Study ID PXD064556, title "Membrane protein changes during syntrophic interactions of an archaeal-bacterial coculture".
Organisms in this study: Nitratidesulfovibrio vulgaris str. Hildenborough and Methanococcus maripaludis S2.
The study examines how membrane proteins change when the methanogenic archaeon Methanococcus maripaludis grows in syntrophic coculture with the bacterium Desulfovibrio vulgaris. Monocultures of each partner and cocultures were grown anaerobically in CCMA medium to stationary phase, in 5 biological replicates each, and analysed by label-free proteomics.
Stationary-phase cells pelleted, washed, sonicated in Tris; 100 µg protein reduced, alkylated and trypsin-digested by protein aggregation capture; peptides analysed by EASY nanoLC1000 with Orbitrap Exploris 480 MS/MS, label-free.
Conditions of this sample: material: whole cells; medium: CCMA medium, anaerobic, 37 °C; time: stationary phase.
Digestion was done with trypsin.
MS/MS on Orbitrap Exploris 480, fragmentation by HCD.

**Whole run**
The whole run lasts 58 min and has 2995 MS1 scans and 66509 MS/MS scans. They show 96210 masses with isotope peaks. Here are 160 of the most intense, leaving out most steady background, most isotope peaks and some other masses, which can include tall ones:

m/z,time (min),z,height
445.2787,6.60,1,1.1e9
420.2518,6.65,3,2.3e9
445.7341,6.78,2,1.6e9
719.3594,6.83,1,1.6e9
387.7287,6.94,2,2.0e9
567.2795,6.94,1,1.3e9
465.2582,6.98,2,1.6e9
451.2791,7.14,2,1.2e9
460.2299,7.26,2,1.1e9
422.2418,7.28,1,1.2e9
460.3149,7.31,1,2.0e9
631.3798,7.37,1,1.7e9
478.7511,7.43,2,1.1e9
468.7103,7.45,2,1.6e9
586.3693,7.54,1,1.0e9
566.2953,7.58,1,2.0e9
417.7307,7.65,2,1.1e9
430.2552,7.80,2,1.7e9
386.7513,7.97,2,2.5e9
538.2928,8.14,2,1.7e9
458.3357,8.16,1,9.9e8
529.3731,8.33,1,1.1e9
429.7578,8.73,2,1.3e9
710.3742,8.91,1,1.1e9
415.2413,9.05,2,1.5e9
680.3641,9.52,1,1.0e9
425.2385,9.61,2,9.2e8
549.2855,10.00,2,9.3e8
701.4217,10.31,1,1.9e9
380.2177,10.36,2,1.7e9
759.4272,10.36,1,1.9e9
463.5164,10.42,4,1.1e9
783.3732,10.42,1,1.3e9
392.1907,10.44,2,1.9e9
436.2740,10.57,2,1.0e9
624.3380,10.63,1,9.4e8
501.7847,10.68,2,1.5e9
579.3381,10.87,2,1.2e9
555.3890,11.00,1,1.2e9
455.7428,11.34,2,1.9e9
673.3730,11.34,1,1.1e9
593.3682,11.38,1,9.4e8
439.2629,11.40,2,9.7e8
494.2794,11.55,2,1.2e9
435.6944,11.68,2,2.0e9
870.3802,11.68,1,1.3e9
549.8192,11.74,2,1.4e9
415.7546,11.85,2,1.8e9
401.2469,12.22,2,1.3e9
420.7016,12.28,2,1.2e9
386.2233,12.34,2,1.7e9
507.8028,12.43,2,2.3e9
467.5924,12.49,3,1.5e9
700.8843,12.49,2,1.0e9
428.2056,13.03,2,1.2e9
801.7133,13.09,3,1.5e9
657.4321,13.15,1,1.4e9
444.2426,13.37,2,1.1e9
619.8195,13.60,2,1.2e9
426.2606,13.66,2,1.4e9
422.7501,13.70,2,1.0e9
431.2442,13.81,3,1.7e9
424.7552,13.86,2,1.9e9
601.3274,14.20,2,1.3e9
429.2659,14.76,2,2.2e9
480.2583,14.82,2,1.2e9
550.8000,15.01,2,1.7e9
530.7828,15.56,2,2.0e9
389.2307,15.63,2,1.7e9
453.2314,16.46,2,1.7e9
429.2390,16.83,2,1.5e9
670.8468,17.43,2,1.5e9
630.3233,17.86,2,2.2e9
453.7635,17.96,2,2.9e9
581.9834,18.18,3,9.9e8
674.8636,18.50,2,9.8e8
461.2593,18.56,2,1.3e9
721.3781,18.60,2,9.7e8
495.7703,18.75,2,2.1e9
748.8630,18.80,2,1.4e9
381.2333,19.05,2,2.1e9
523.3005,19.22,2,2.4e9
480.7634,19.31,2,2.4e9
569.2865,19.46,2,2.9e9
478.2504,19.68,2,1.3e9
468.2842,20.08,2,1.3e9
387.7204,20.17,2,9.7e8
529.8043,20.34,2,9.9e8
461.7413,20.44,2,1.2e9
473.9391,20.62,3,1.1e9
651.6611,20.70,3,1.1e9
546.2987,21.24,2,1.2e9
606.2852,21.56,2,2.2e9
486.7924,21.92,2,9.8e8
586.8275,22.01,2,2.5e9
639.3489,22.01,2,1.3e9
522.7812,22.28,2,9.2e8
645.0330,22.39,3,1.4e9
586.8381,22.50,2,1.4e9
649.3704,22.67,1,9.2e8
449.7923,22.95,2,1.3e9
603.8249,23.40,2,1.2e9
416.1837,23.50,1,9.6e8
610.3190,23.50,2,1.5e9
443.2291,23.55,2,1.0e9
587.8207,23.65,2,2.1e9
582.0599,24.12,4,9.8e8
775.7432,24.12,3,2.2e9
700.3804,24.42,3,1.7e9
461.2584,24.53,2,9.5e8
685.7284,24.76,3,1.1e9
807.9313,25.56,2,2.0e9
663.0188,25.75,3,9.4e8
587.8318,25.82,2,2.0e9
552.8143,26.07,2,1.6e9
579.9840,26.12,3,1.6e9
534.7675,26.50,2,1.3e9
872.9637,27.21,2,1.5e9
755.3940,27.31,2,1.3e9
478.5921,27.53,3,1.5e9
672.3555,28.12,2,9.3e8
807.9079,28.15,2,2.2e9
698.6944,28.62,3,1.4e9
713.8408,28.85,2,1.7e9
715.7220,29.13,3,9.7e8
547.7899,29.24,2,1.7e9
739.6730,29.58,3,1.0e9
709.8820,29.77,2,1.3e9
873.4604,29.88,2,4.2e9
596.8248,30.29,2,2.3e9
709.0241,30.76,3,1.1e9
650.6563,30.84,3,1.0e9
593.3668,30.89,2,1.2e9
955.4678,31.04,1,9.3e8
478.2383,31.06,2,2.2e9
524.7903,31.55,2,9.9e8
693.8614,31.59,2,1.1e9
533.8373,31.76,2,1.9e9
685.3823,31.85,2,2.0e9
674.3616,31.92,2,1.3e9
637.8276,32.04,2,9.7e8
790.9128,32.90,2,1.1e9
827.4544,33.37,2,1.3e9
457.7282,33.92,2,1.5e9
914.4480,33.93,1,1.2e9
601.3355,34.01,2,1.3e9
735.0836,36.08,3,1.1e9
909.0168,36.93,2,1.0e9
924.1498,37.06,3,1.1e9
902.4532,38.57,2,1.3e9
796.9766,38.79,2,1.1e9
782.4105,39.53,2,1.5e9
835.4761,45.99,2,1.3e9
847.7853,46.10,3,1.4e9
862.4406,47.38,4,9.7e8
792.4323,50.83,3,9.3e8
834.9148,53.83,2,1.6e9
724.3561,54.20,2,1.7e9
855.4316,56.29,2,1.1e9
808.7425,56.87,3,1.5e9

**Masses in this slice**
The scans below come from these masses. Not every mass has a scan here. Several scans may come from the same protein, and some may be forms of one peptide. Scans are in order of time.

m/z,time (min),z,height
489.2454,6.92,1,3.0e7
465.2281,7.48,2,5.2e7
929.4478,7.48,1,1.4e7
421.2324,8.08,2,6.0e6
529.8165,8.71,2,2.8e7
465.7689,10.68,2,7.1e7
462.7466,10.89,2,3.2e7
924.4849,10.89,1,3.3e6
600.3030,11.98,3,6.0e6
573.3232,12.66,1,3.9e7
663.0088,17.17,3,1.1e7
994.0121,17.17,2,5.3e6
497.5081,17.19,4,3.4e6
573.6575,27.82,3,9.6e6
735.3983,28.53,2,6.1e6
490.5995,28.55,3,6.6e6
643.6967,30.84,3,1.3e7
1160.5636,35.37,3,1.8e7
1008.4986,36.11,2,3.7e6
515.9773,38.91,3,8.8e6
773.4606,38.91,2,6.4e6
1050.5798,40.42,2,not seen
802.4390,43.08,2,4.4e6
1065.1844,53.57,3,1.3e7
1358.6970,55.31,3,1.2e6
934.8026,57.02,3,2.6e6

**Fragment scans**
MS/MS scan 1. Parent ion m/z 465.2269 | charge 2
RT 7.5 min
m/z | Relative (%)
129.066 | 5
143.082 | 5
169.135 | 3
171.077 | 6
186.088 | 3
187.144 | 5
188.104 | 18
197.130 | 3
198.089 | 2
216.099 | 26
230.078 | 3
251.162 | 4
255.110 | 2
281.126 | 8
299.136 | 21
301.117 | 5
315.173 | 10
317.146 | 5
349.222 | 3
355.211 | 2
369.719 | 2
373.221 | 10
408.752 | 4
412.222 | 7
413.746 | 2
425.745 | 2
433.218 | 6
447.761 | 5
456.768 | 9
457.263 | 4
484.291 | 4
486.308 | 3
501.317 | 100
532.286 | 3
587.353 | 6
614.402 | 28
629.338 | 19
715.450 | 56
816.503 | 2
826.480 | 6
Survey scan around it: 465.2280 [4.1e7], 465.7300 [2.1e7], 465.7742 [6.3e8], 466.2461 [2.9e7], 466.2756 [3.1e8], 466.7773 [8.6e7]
Fragment assignments: 433.218: y4, 532.286: y5 +V, 629.338: y6 +P, 315.173: y6^2, 129.066: b2 +AG, 186.088: b3 +G, 301.117: b4 +D
Possible peptides:
1. AGGDPVGNSR - 90%
Protein: Probable transcriptional regulatory protein DVU_2259 (DVU_2259, P62035, Nitratidesulfovibrio vulgaris) (or a close relative)
Probable co-eluting peptide: NTTIPTRK (2+, m/z 465.77): 216.099: b2, 317.146: b3, 501.317: y4, 614.402: y5, 715.450: y6, 816.503: y7

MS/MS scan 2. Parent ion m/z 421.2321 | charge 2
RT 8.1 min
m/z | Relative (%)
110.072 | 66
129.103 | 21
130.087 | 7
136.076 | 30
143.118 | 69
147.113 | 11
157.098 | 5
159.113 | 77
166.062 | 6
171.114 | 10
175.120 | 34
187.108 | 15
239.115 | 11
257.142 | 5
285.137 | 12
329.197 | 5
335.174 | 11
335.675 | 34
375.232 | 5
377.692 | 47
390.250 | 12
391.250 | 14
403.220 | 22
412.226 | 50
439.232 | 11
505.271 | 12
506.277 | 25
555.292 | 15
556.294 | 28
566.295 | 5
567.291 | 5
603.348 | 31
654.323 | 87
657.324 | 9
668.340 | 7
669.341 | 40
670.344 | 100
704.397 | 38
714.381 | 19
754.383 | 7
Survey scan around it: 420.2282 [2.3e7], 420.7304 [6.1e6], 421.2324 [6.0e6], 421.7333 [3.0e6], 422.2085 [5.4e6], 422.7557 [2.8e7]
Fragment assignments: 175.120: y1 +R, 375.232: y3 +SL, 603.348: y5 +VE, 704.397: y6 +T, 239.115: b2 +HT, 412.226: precursor-18^2, 110.072: immonium H
Possible peptides:
1. HTVESLR - 98%
Protein: 2-oxoglutarate synthase subunit KorA (korA, Q6M1B3, Methanococcus maripaludis)

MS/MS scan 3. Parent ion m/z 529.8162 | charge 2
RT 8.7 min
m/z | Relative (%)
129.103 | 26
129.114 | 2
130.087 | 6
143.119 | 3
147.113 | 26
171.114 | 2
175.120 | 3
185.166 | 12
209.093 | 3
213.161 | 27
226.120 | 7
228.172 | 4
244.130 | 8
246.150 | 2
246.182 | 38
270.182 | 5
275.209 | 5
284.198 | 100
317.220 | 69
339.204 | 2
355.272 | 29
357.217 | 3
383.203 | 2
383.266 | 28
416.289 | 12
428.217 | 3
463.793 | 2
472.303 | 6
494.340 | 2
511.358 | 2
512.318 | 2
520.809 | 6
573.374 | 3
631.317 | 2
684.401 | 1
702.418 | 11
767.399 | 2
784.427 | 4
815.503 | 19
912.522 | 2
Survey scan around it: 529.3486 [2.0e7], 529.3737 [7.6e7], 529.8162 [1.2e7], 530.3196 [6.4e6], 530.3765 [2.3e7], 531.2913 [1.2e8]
Fragment assignments: 147.113: y1 +K, 275.209: y2 +K, 573.374: y5 +NAI, 702.418: y6 +E, 815.503: y7 +I, 472.303: y8^2 +K, 244.130: b2 +DK, 357.217: b3 +I, 784.427: b7, 912.522: b8 +K, 129.103: y1-18, 130.087: y1-17, 684.401: y6-18, 463.793: y8-17^2, 226.120: b2-18, 339.204: b3-18, 767.399: b7-17, 520.809: precursor-18^2, 428.217: int(IENA)
Possible peptides:
1. DKIENAIKK - 99%
Protein: Probable transcriptional regulatory protein DVU_2259 (DVU_2259, P62035, Nitratidesulfovibrio vulgaris) (or a close relative)

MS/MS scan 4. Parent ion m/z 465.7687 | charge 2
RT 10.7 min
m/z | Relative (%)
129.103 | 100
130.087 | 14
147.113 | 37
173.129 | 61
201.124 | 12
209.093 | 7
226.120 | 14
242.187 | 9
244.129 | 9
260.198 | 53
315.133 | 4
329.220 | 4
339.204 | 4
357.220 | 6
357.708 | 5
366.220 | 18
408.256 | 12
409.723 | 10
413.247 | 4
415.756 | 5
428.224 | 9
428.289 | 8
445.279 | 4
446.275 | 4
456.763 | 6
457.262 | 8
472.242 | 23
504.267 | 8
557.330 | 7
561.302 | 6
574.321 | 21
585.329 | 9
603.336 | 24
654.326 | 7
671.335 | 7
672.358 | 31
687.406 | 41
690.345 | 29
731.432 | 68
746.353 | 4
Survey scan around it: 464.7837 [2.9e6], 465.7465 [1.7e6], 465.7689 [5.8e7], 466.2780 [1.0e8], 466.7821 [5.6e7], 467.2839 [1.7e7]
Relative to scan 3, this peptide measures about 128.09 Da lighter. The peaks in common include scan 3's b2 and y1. Shifted by that mass, divided by the ion's charge: scan 3's y5 to 445.279 (y4 here), y6 to 574.321 (y5 here), y7 to 687.406 (y6 here), y8^2 to 408.256 (y7^2 here).
Fragment assignments: 147.113: y1 +K, 260.198: y2 +I, 445.279: y4 +NA, 574.321: y5 +E, 687.406: y6 +I, 408.256: y7^2 +K, 244.129: b2 +DK, 671.335: b6, 129.103: y1-18, 130.087: y1-17, 242.187: y2-18, 226.120: b2-18, 339.204: b3-18, 329.220: a3, 456.763: precursor-18^2, 315.133: int(ENA)
Possible peptides:
1. DKIENAIK - 99%
Protein: Probable transcriptional regulatory protein DVU_2259 (DVU_2259, P62035, Nitratidesulfovibrio vulgaris) (or a close relative)

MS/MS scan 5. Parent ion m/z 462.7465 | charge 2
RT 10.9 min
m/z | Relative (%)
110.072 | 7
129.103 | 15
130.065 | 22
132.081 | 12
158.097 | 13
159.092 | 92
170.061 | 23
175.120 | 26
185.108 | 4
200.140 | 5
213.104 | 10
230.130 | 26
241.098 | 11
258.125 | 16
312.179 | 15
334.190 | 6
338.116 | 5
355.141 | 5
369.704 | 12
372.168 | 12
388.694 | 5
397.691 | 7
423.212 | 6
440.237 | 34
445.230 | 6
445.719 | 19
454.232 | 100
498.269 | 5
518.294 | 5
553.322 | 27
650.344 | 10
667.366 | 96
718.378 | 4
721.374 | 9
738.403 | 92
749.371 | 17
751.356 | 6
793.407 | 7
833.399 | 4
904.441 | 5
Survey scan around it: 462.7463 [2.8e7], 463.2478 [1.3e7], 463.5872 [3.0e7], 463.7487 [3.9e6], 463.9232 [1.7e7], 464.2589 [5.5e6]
Fragment assignments: 175.120: y1 +R, 312.179: y2 +H, 440.237: y3 +Q, 553.322: y4 +I, 667.366: y5 +N, 334.190: y5^2, 738.403: y6 +A, 369.704: y6^2, 258.125: b2 +WA, 372.168: b3 +N, 423.212: y3-17, 650.344: y5-17, 721.374: y6-17, 355.141: b3-17, 230.130: a2, 454.232: precursor-17^2, 110.072: immonium H, 159.092: immonium W
Possible peptides:
1. WANIQHR - 99%
Protein: Probable transcriptional regulatory protein DVU_2259 (DVU_2259, P62035, Nitratidesulfovibrio vulgaris) (or a close relative)
Probable co-eluting peptide: KLDKADAEETLR (3+, m/z 463.59): 518.294: y4, 718.378: y6, 833.399: y7, 904.441: y8

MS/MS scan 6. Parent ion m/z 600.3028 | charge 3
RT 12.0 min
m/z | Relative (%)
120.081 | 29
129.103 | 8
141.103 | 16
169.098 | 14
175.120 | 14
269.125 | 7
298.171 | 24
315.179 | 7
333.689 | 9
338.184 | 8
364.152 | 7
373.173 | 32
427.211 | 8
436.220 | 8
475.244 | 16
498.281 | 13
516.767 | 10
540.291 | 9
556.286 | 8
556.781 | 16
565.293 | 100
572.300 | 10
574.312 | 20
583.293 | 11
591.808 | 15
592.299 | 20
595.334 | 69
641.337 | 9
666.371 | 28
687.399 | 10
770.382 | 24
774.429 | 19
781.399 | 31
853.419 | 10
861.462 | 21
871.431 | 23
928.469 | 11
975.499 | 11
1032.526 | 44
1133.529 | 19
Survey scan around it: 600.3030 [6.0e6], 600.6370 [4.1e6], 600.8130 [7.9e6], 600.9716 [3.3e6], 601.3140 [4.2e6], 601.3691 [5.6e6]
Fragment assignments: 175.120: y1 +R, 498.281: y4 +SHV, 595.334: y5 +P, 298.171: y5^2, 666.371: y6 +A, 333.689: y6^2, 781.399: y7 +D, 928.469: y8 +F, 315.179: b3 +ASR, 540.291: b5 +PQ, 641.337: b6 +T, 770.382: b7 +E, 871.431: b8 +T, 436.220: b8^2, 1133.529: b10 +FD, 853.419: b8-18, 427.211: b8-18^2, 364.152: int(TFD), 120.081: immonium F
Possible peptides:
1. ASRPQTETFDAPSHVR - 99%
Protein: Phosphoadenosine phosphosulfate reductase, putative (DVU_1566, Q72BR8, Nitratidesulfovibrio vulgaris)
Probable co-eluting peptide: APGNSSIVHYR (2+, m/z 600.81): 169.098: b2, 338.184: y2, 475.244: y3, 574.312: y4, 687.399: y5, 774.429: y6, 861.462: y7, 975.499: y8, 1032.526: y9

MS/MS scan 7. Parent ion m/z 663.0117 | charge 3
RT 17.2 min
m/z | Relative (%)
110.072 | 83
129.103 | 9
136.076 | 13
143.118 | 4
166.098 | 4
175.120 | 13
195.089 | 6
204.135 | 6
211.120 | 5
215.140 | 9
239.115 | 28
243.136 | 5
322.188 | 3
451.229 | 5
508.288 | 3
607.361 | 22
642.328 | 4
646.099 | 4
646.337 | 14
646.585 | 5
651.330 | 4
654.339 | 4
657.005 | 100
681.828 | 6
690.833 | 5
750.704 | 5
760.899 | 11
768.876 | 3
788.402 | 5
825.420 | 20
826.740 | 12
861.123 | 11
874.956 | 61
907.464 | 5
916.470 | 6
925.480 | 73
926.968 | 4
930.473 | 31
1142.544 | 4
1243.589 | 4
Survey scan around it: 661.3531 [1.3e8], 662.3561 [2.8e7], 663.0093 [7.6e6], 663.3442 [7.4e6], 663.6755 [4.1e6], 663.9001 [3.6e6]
Fragment assignments: 175.120: y1 +R, 508.288: y4 +GYI, 607.361: y5 +V, 907.464: y8 +GQD, 760.899: y13^2, 825.420: y14^2 +E, 874.956: y15^2 +V, 925.480: y16^2 +T, 239.115: b2 +HT, 690.833: b12^2, 768.876: b14^2 +VG, 916.470: y16-18^2, 681.828: b12-18^2, 211.120: a2, 657.005: precursor-18^3, 110.072: immonium H, 136.076: immonium Y
Possible peptides:
1. HTVESLREQGQDVGYIR - 99%
Protein: 2-oxoglutarate synthase subunit KorA (korA, Q6M1B3, Methanococcus maripaludis)

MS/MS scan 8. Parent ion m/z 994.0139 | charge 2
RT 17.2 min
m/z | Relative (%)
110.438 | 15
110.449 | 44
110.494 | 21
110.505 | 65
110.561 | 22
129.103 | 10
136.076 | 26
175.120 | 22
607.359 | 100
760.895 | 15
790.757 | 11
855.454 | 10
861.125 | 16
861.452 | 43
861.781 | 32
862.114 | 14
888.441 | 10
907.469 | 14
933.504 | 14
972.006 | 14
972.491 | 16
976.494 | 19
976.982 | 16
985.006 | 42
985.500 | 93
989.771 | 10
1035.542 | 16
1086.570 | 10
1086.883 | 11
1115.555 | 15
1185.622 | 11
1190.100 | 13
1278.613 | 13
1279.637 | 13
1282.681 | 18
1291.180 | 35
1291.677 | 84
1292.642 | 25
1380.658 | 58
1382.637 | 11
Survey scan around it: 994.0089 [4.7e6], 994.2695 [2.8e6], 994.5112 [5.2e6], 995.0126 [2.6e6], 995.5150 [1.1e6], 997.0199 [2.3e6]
Same neutral mass as scan 7, in a different charge state and at about the same time. Recurring here: scan 7's y1, y5, y8 and y13^2.
Fragment assignments: 175.120: y1 +R, 607.359: y5, 907.469: y8 +GQD, 760.895: y13^2, 1380.658: b12, 985.006: precursor-18^2, 985.500: precursor-17^2, 136.076: immonium Y
Possible peptides:
1. HTVESLREQGQDVGYIR - 90%
Protein: 2-oxoglutarate synthase subunit KorA (korA, Q6M1B3, Methanococcus maripaludis)

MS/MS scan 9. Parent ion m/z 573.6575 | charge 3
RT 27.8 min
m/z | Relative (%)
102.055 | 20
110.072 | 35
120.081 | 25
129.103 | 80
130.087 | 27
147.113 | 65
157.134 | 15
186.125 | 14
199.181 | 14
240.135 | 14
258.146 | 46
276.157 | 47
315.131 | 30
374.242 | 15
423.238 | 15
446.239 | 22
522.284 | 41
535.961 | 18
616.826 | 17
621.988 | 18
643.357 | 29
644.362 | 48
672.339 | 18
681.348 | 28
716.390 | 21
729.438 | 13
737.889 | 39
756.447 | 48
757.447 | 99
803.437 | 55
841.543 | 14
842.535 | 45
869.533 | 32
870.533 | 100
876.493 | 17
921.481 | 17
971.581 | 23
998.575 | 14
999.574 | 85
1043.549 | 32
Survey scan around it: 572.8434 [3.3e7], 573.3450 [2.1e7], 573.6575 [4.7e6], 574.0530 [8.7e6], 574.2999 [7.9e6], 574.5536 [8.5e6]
Fragment assignments: 803.437: y14^2, 535.961: y14^3, 737.889: b13^2, 616.826: y10-17^2, 102.055: immonium E, 110.072: immonium H
Possible peptides:
1. IGGELHRPEDLKELI - 60%
Protein: 2-oxoglutarate synthase subunit KorA (korA, Q6M1B3, Methanococcus maripaludis), if the peptide is right

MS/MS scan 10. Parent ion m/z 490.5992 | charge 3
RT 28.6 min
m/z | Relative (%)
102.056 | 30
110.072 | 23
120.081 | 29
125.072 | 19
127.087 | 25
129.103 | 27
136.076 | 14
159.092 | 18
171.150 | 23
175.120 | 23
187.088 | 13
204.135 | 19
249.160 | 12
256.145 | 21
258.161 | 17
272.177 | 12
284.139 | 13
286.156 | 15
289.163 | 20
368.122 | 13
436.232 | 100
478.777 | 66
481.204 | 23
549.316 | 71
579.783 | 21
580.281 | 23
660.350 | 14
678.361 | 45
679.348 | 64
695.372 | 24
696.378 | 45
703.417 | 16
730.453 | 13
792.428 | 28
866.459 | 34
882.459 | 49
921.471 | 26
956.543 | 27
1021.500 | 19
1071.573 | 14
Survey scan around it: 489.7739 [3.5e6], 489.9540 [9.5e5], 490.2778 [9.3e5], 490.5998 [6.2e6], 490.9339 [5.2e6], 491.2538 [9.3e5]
Fragment assignments: 175.120: y1 +R, 289.163: y2 +N, 436.232: y3 +F, 549.316: y4 +I, 678.361: y5 +E, 1021.500: y8 +DDI, 579.783: y9^2 +H, 679.348: b6, 792.428: b7 +I, 921.471: b8 +E, 660.350: y5-18, 171.150: a2, 368.122: int(HDD), 481.204: int(LHDD), 102.056: immonium E, 110.072: immonium H, 120.081: immonium F, 580.281: y9^2 M+1
Possible peptides:
1. VVLHDDIEIFNR - 99%
Protein: 2-oxoglutarate synthase subunit KorA (korA, Q6M1B3, Methanococcus maripaludis)

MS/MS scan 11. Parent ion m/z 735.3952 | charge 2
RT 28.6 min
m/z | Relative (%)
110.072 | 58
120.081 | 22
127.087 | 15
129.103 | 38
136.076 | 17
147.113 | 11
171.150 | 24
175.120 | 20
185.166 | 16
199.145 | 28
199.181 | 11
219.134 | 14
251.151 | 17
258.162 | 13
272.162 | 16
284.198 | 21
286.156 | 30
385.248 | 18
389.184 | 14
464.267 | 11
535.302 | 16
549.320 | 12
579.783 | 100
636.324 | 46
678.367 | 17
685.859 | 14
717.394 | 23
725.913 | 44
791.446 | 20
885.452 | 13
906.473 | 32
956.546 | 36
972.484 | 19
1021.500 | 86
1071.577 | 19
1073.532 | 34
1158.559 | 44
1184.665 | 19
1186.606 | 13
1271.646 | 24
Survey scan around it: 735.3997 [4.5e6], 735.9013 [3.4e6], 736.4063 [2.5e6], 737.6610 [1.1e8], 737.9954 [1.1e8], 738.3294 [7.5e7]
Same neutral mass as scan 10, in a different charge state and at about the same time. Recurring here: scan 10's y1, y4, y5, y8 and y9^2.
Fragment assignments: 175.120: y1 +R, 549.320: y4 +IFN, 678.367: y5 +E, 791.446: y6 +I, 906.473: y7 +D, 1021.500: y8 +D, 1158.559: y9 +H, 579.783: y9^2, 1271.646: y10 +L, 636.324: y10^2, 685.859: y11^2 +V, 199.145: b2 +VV, 171.150: a2, 251.151: int(LH), 110.072: immonium H, 120.081: immonium F
Possible peptides:
1. VVLHDDIEIFNR - 99%
Protein: 2-oxoglutarate synthase subunit KorA (korA, Q6M1B3, Methanococcus maripaludis)
Probable co-eluting peptide: IGIITSGVAYNYAK (2+, m/z 735.41): 147.113: y1, 284.198: b3, 885.452: y8, 972.484: y9, 1073.532: y10

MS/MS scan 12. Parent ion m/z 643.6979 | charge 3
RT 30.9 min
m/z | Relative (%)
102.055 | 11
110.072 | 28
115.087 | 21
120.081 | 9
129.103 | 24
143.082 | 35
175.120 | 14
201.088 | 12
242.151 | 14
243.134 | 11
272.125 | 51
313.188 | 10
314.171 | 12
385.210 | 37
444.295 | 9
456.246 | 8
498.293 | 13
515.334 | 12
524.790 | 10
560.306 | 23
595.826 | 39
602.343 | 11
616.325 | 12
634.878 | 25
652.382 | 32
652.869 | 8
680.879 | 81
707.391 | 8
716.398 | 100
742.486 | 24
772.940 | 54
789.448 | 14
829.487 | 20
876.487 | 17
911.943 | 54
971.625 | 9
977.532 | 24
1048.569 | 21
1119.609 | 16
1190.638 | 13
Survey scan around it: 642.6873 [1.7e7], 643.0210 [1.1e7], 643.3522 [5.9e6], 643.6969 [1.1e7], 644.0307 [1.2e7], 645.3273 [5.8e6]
Fragment assignments: 175.120: y1 +R, 444.295: y4 +GVL, 515.334: y5 +A, 789.448: y7 +HH, 876.487: y8 +S, 977.532: y9 +T, 1048.569: y10 +A, 524.790: y10^2, 1119.609: y11 +A, 560.306: y11^2, 1190.638: y12 +A, 595.826: y12^2, 680.879: y14^2 +GL, 716.398: y15^2 +A, 772.940: y16^2 +L, 829.487: y17^2 +L, 143.082: b2 +AA, 272.125: b3 +E, 385.210: b4 +L, 498.293: b5 +L, 707.391: y15-18^2, 115.087: a2, 201.088: int(AE), 242.151: int(LAG), 243.134: int(EL), 313.188: int(AGLA), 314.171: int(AEL), 102.055: immonium E, 110.072: immonium H
Possible peptides:
1. AAELLAGLAAATSHHAGVLR - 99%
Protein: ABM domain-containing protein (DVU_0428, Q72EZ0, Nitratidesulfovibrio vulgaris)

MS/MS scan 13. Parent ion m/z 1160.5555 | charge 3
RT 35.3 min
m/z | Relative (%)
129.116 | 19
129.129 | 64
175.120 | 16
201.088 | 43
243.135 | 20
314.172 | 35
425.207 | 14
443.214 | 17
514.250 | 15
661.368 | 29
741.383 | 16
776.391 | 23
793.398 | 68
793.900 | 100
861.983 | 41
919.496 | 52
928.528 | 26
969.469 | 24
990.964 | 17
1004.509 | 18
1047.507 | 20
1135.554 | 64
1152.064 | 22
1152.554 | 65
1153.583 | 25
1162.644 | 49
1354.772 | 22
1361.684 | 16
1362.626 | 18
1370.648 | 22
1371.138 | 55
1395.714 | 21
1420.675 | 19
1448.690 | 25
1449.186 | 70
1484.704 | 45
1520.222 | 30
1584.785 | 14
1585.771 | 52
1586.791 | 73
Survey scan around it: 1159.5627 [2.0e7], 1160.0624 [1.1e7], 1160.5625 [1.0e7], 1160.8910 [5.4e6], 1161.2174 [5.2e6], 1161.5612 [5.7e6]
Fragment assignments: 661.368: y6, 776.391: y7 +D, 1004.509: y9 +EV, 1585.771: y14, 793.398: y14^2, 201.088: b2 +EA, 314.172: b3 +L, 443.214: b4 +E, 514.250: b5 +A, 741.383: b8 +AGV, 425.207: b4-18, 129.116: immonium R, 793.900: y14^2 M+1
Possible peptides:
1. EALEAAGVEMQSAEFTMVPQNEIEVDAETGRK - 90%
Protein: Probable transcriptional regulatory protein DVU_2259 (DVU_2259, P62035, Nitratidesulfovibrio vulgaris)

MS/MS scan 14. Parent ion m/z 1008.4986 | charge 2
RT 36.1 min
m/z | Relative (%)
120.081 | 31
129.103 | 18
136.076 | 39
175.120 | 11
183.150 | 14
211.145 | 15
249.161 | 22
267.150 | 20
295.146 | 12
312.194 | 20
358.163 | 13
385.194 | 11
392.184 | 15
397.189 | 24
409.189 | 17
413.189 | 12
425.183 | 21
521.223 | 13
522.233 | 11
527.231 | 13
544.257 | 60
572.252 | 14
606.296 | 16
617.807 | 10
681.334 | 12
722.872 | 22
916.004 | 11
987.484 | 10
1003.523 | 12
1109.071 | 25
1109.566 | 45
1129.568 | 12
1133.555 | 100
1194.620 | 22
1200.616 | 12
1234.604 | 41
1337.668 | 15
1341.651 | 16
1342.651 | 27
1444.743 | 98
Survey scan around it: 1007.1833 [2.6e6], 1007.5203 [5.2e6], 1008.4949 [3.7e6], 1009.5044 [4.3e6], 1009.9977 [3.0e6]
Fragment assignments: 606.296: y6, 1133.555: y11, 1234.604: y12 +T, 617.807: y12^2, 1444.743: y14 +PI, 722.872: y14^2, 295.146: b2 +FF, 409.189: b4 +GG, 572.252: b5 +Y, 129.103: y1-18, 267.150: a2, 544.257: a5, 183.150: int(PI-28), 211.145: int(PI), 312.194: int(PIT), 425.183: int(FGGY), 120.081: immonium F, 136.076: immonium Y
Possible peptides:
1. FFGGYPITPSTEIAEGMAK - 90%
Protein: 2-oxoglutarate synthase subunit KorA (korA, Q6M1B3, Methanococcus maripaludis)
Probable co-eluting peptide: YLDEIGIPDLGKHNLPYIATDSTFGNR (3+, m/z 1007.18): 175.120: y1, 392.184: b3, 521.223: b4, 681.334: y6, 1341.651: y12

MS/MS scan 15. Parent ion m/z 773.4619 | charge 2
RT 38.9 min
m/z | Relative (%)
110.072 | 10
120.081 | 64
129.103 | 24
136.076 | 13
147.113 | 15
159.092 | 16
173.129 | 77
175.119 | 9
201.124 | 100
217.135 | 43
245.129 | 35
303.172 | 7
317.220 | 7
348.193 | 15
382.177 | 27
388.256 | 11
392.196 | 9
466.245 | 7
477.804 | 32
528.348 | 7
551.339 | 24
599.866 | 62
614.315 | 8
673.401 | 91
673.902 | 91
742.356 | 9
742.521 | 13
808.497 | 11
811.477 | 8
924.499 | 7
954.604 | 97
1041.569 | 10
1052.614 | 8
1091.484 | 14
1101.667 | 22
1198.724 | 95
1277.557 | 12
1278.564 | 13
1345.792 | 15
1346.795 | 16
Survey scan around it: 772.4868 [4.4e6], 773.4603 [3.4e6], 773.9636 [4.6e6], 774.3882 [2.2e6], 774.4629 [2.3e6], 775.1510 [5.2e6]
Fragment assignments: 147.113: y1 +K, 317.220: y3 +GL, 388.256: y4 +A, 742.521: y7 +KLI, 954.604: y9 +PD, 477.804: y9^2, 1101.667: y10 +F, 551.339: y10^2, 1198.724: y11 +P, 599.866: y11^2, 1345.792: y12 +F, 673.401: y12^2, 201.124: b2 +TV, 348.193: b3 +F, 129.103: y1-18, 173.129: a2, 217.135: int(FP-28), 245.129: int(FP), 392.196: int(FPF), 120.081: immonium F, 673.902: y12^2 M+1, 1346.795: y12 M+1
Possible peptides:
1. TVFPFPDKLIAGLK - 99%
Protein: 2-oxoglutarate synthase subunit KorA (korA, Q6M1B3, Methanococcus maripaludis)
Probable co-eluting peptide: TRDQLLNTVWGYEFEGYAR (3+, m/z 773.38): 175.119: y1, 466.245: y4, 742.356: y6, 1041.569: b9, 1091.484: y9, 1277.557: y10

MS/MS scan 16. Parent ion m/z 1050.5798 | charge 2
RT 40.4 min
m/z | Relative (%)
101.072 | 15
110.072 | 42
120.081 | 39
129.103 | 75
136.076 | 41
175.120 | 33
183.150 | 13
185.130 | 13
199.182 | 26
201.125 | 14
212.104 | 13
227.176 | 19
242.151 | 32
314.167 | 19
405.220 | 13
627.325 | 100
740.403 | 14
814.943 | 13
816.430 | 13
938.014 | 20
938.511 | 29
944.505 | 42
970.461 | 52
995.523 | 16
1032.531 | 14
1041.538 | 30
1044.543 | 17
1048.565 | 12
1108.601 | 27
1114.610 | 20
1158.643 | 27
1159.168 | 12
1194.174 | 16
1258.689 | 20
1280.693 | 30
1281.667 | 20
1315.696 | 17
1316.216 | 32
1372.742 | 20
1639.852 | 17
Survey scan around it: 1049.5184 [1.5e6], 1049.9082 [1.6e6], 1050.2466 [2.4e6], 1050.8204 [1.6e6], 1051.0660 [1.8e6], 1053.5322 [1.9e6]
Fragment assignments: none
Possible peptides: not identified

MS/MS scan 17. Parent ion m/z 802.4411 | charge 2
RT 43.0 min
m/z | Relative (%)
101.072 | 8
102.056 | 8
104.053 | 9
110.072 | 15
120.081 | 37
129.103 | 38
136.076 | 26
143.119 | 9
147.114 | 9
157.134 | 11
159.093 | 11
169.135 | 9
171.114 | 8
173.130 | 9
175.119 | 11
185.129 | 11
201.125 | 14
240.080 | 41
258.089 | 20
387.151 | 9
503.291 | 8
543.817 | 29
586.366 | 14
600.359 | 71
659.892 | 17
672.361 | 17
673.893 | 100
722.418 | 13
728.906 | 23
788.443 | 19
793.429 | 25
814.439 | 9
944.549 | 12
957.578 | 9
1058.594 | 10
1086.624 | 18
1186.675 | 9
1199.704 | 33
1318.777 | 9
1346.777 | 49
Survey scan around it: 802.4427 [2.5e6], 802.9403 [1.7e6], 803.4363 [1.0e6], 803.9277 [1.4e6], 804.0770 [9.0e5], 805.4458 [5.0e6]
Fragment assignments: none
Possible peptides: not identified

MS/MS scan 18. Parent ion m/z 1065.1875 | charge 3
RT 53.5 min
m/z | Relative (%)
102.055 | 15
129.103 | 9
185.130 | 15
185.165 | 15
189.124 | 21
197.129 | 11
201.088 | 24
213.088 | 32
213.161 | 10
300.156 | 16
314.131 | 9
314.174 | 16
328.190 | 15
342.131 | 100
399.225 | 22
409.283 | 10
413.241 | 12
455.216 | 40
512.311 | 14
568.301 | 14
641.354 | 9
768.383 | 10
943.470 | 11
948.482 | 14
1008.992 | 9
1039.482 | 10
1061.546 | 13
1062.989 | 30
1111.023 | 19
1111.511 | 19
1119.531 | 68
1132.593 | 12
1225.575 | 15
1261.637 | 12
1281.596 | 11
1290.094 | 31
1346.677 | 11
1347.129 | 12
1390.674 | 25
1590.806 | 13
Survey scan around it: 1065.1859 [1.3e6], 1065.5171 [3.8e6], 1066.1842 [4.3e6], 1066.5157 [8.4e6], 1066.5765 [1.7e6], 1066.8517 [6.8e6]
Fragment assignments: 189.124: y2 +LG, 213.161: b2 +LV, 328.190: b3 +D, 399.225: b4 +A, 512.311: b5 +L, 641.354: b6 +E, 1062.989: b19^2, 1119.531: b20^2 +L, 1225.575: b22^2 +PD, 1290.094: b23^2 +E, 300.156: y3-18, 1111.023: b20-17^2, 1281.596: b23-17^2, 185.165: a2, 314.174: int(ALE), 342.131: int(PDE), 455.216: int(LPDE), 568.301: int(PDELL), 102.055: immonium E
Possible peptides:
1. LVDALEDNDDVQNVHANFDLPDELLAELG - 90%
Protein: Probable transcriptional regulatory protein DVU_2259 (DVU_2259, P62035, Nitratidesulfovibrio vulgaris) (or a close relative)

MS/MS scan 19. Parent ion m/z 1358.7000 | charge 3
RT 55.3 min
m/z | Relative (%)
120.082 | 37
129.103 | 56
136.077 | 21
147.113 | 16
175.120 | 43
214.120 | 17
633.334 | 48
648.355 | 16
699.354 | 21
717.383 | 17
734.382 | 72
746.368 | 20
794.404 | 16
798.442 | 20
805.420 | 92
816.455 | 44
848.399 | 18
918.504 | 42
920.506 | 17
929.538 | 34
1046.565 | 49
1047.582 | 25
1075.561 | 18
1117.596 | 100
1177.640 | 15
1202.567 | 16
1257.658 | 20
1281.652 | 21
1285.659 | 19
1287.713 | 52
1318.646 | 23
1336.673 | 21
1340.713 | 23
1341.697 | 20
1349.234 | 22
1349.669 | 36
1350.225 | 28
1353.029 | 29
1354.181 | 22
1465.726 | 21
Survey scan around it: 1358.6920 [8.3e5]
Fragment assignments: none
Possible peptides: no peptide assigned

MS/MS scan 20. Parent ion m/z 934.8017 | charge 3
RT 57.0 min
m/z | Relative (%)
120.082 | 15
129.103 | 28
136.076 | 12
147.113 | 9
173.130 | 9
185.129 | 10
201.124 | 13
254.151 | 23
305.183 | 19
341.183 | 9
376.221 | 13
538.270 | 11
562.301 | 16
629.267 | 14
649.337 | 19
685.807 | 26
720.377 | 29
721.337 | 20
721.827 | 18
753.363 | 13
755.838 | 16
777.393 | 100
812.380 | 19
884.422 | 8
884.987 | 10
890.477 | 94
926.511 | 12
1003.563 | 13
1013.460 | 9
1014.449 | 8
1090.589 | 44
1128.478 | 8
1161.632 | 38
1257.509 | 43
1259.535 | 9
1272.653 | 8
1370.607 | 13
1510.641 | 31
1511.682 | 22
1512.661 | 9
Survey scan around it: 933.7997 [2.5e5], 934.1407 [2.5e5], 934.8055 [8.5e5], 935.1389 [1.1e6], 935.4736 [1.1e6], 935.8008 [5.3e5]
Fragment assignments: 147.113: y1 +K, 305.183: y3 +GT, 376.221: y4 +A, 562.301: y5 +W, 649.337: y6 +S, 720.377: y7 +A, 777.393: y8 +G, 890.477: y9 +I, 1003.563: y10 +I, 1090.589: y11 +S, 1161.632: y12 +A, 538.270: b5, 753.363: b7 +SQ, 1013.460: b9 +ME, 1128.478: b10 +D, 1257.509: b11 +E, 1370.607: b12 +I, 129.103: y1-18, 1510.641: b14-18, 173.130: int(SI-28), 185.129: int(IA), 201.124: int(SI), 120.082: immonium F, 136.076: immonium Y
Possible peptides:
1. IGGFYSQMEDEIASIASIIGASWAGTK - 99%
Protein: 2-oxoglutarate synthase subunit KorA (korA, Q6M1B3, Methanococcus maripaludis)

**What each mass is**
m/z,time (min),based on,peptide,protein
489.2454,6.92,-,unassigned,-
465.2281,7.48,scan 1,AGGDPVGNSR,DVU_2259 (or a close relative)
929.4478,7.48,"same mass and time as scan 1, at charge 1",AGGDPVGNSR,DVU_2259 (or a close relative)
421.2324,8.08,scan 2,HTVESLR,korA
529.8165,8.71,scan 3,DKIENAIKK,DVU_2259 (or a close relative)
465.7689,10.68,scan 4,DKIENAIK,DVU_2259 (or a close relative)
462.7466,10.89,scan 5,WANIQHR,DVU_2259 (or a close relative)
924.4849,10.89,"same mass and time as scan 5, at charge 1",WANIQHR,DVU_2259 (or a close relative)
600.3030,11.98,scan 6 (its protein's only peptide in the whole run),ASRPQTETFDAPSHVR,"Phosphoadenosine phosphosulfate reductase, putative (Q72BR8) (rests on one peptide)"
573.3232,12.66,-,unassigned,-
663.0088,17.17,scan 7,HTVESLREQGQDVGYIR,korA
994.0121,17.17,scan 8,HTVESLREQGQDVGYIR,korA
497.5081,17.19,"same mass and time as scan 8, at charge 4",HTVESLREQGQDVGYIR,korA
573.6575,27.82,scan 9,IGGELHRPEDLKELI (uncertain),"korA, if the peptide is right"
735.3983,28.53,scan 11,VVLHDDIEIFNR,korA
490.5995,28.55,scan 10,VVLHDDIEIFNR,korA
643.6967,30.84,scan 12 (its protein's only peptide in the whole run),AAELLAGLAAATSHHAGVLR,ABM domain-containing protein (Q72EZ0) (rests on one peptide)
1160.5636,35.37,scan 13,EALEAAGVEMQSAEFTMVPQNEIEVDAETGRK,DVU_2259
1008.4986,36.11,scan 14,FFGGYPITPSTEIAEGMAK,korA
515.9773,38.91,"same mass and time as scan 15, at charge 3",TVFPFPDKLIAGLK,korA
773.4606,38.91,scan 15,TVFPFPDKLIAGLK,korA
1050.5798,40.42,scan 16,unassigned,-
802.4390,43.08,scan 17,unassigned,-
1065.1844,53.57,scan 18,LVDALEDNDDVQNVHANFDLPDELLAELG,DVU_2259 (or a close relative)
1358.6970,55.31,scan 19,unassigned,-
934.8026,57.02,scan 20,IGGFYSQMEDEIASIASIIGASWAGTK,korA

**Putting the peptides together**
- Scans 1, 3, 4, 5, 13 and 18: 6 peptides of Probable transcriptional regulatory protein DVU_2259 (DVU_2259, P62035, Nitratidesulfovibrio vulgaris). These scans cover residues 7-13, 38-47, 63-71, 184-215 and 219-247 of its 247 residues. 5 of the peptides could also come from a close relative.
- Scans 2, 7, 8, 10, 11, 14, 15 and 20: 6 peptides of 2-oxoglutarate synthase subunit KorA (korA, Q6M1B3, Methanococcus maripaludis). These scans cover residues 24-42, 47-73, 180-191, 285-301 and 304-317 of its 363 residues. Scan 9 may belong here too.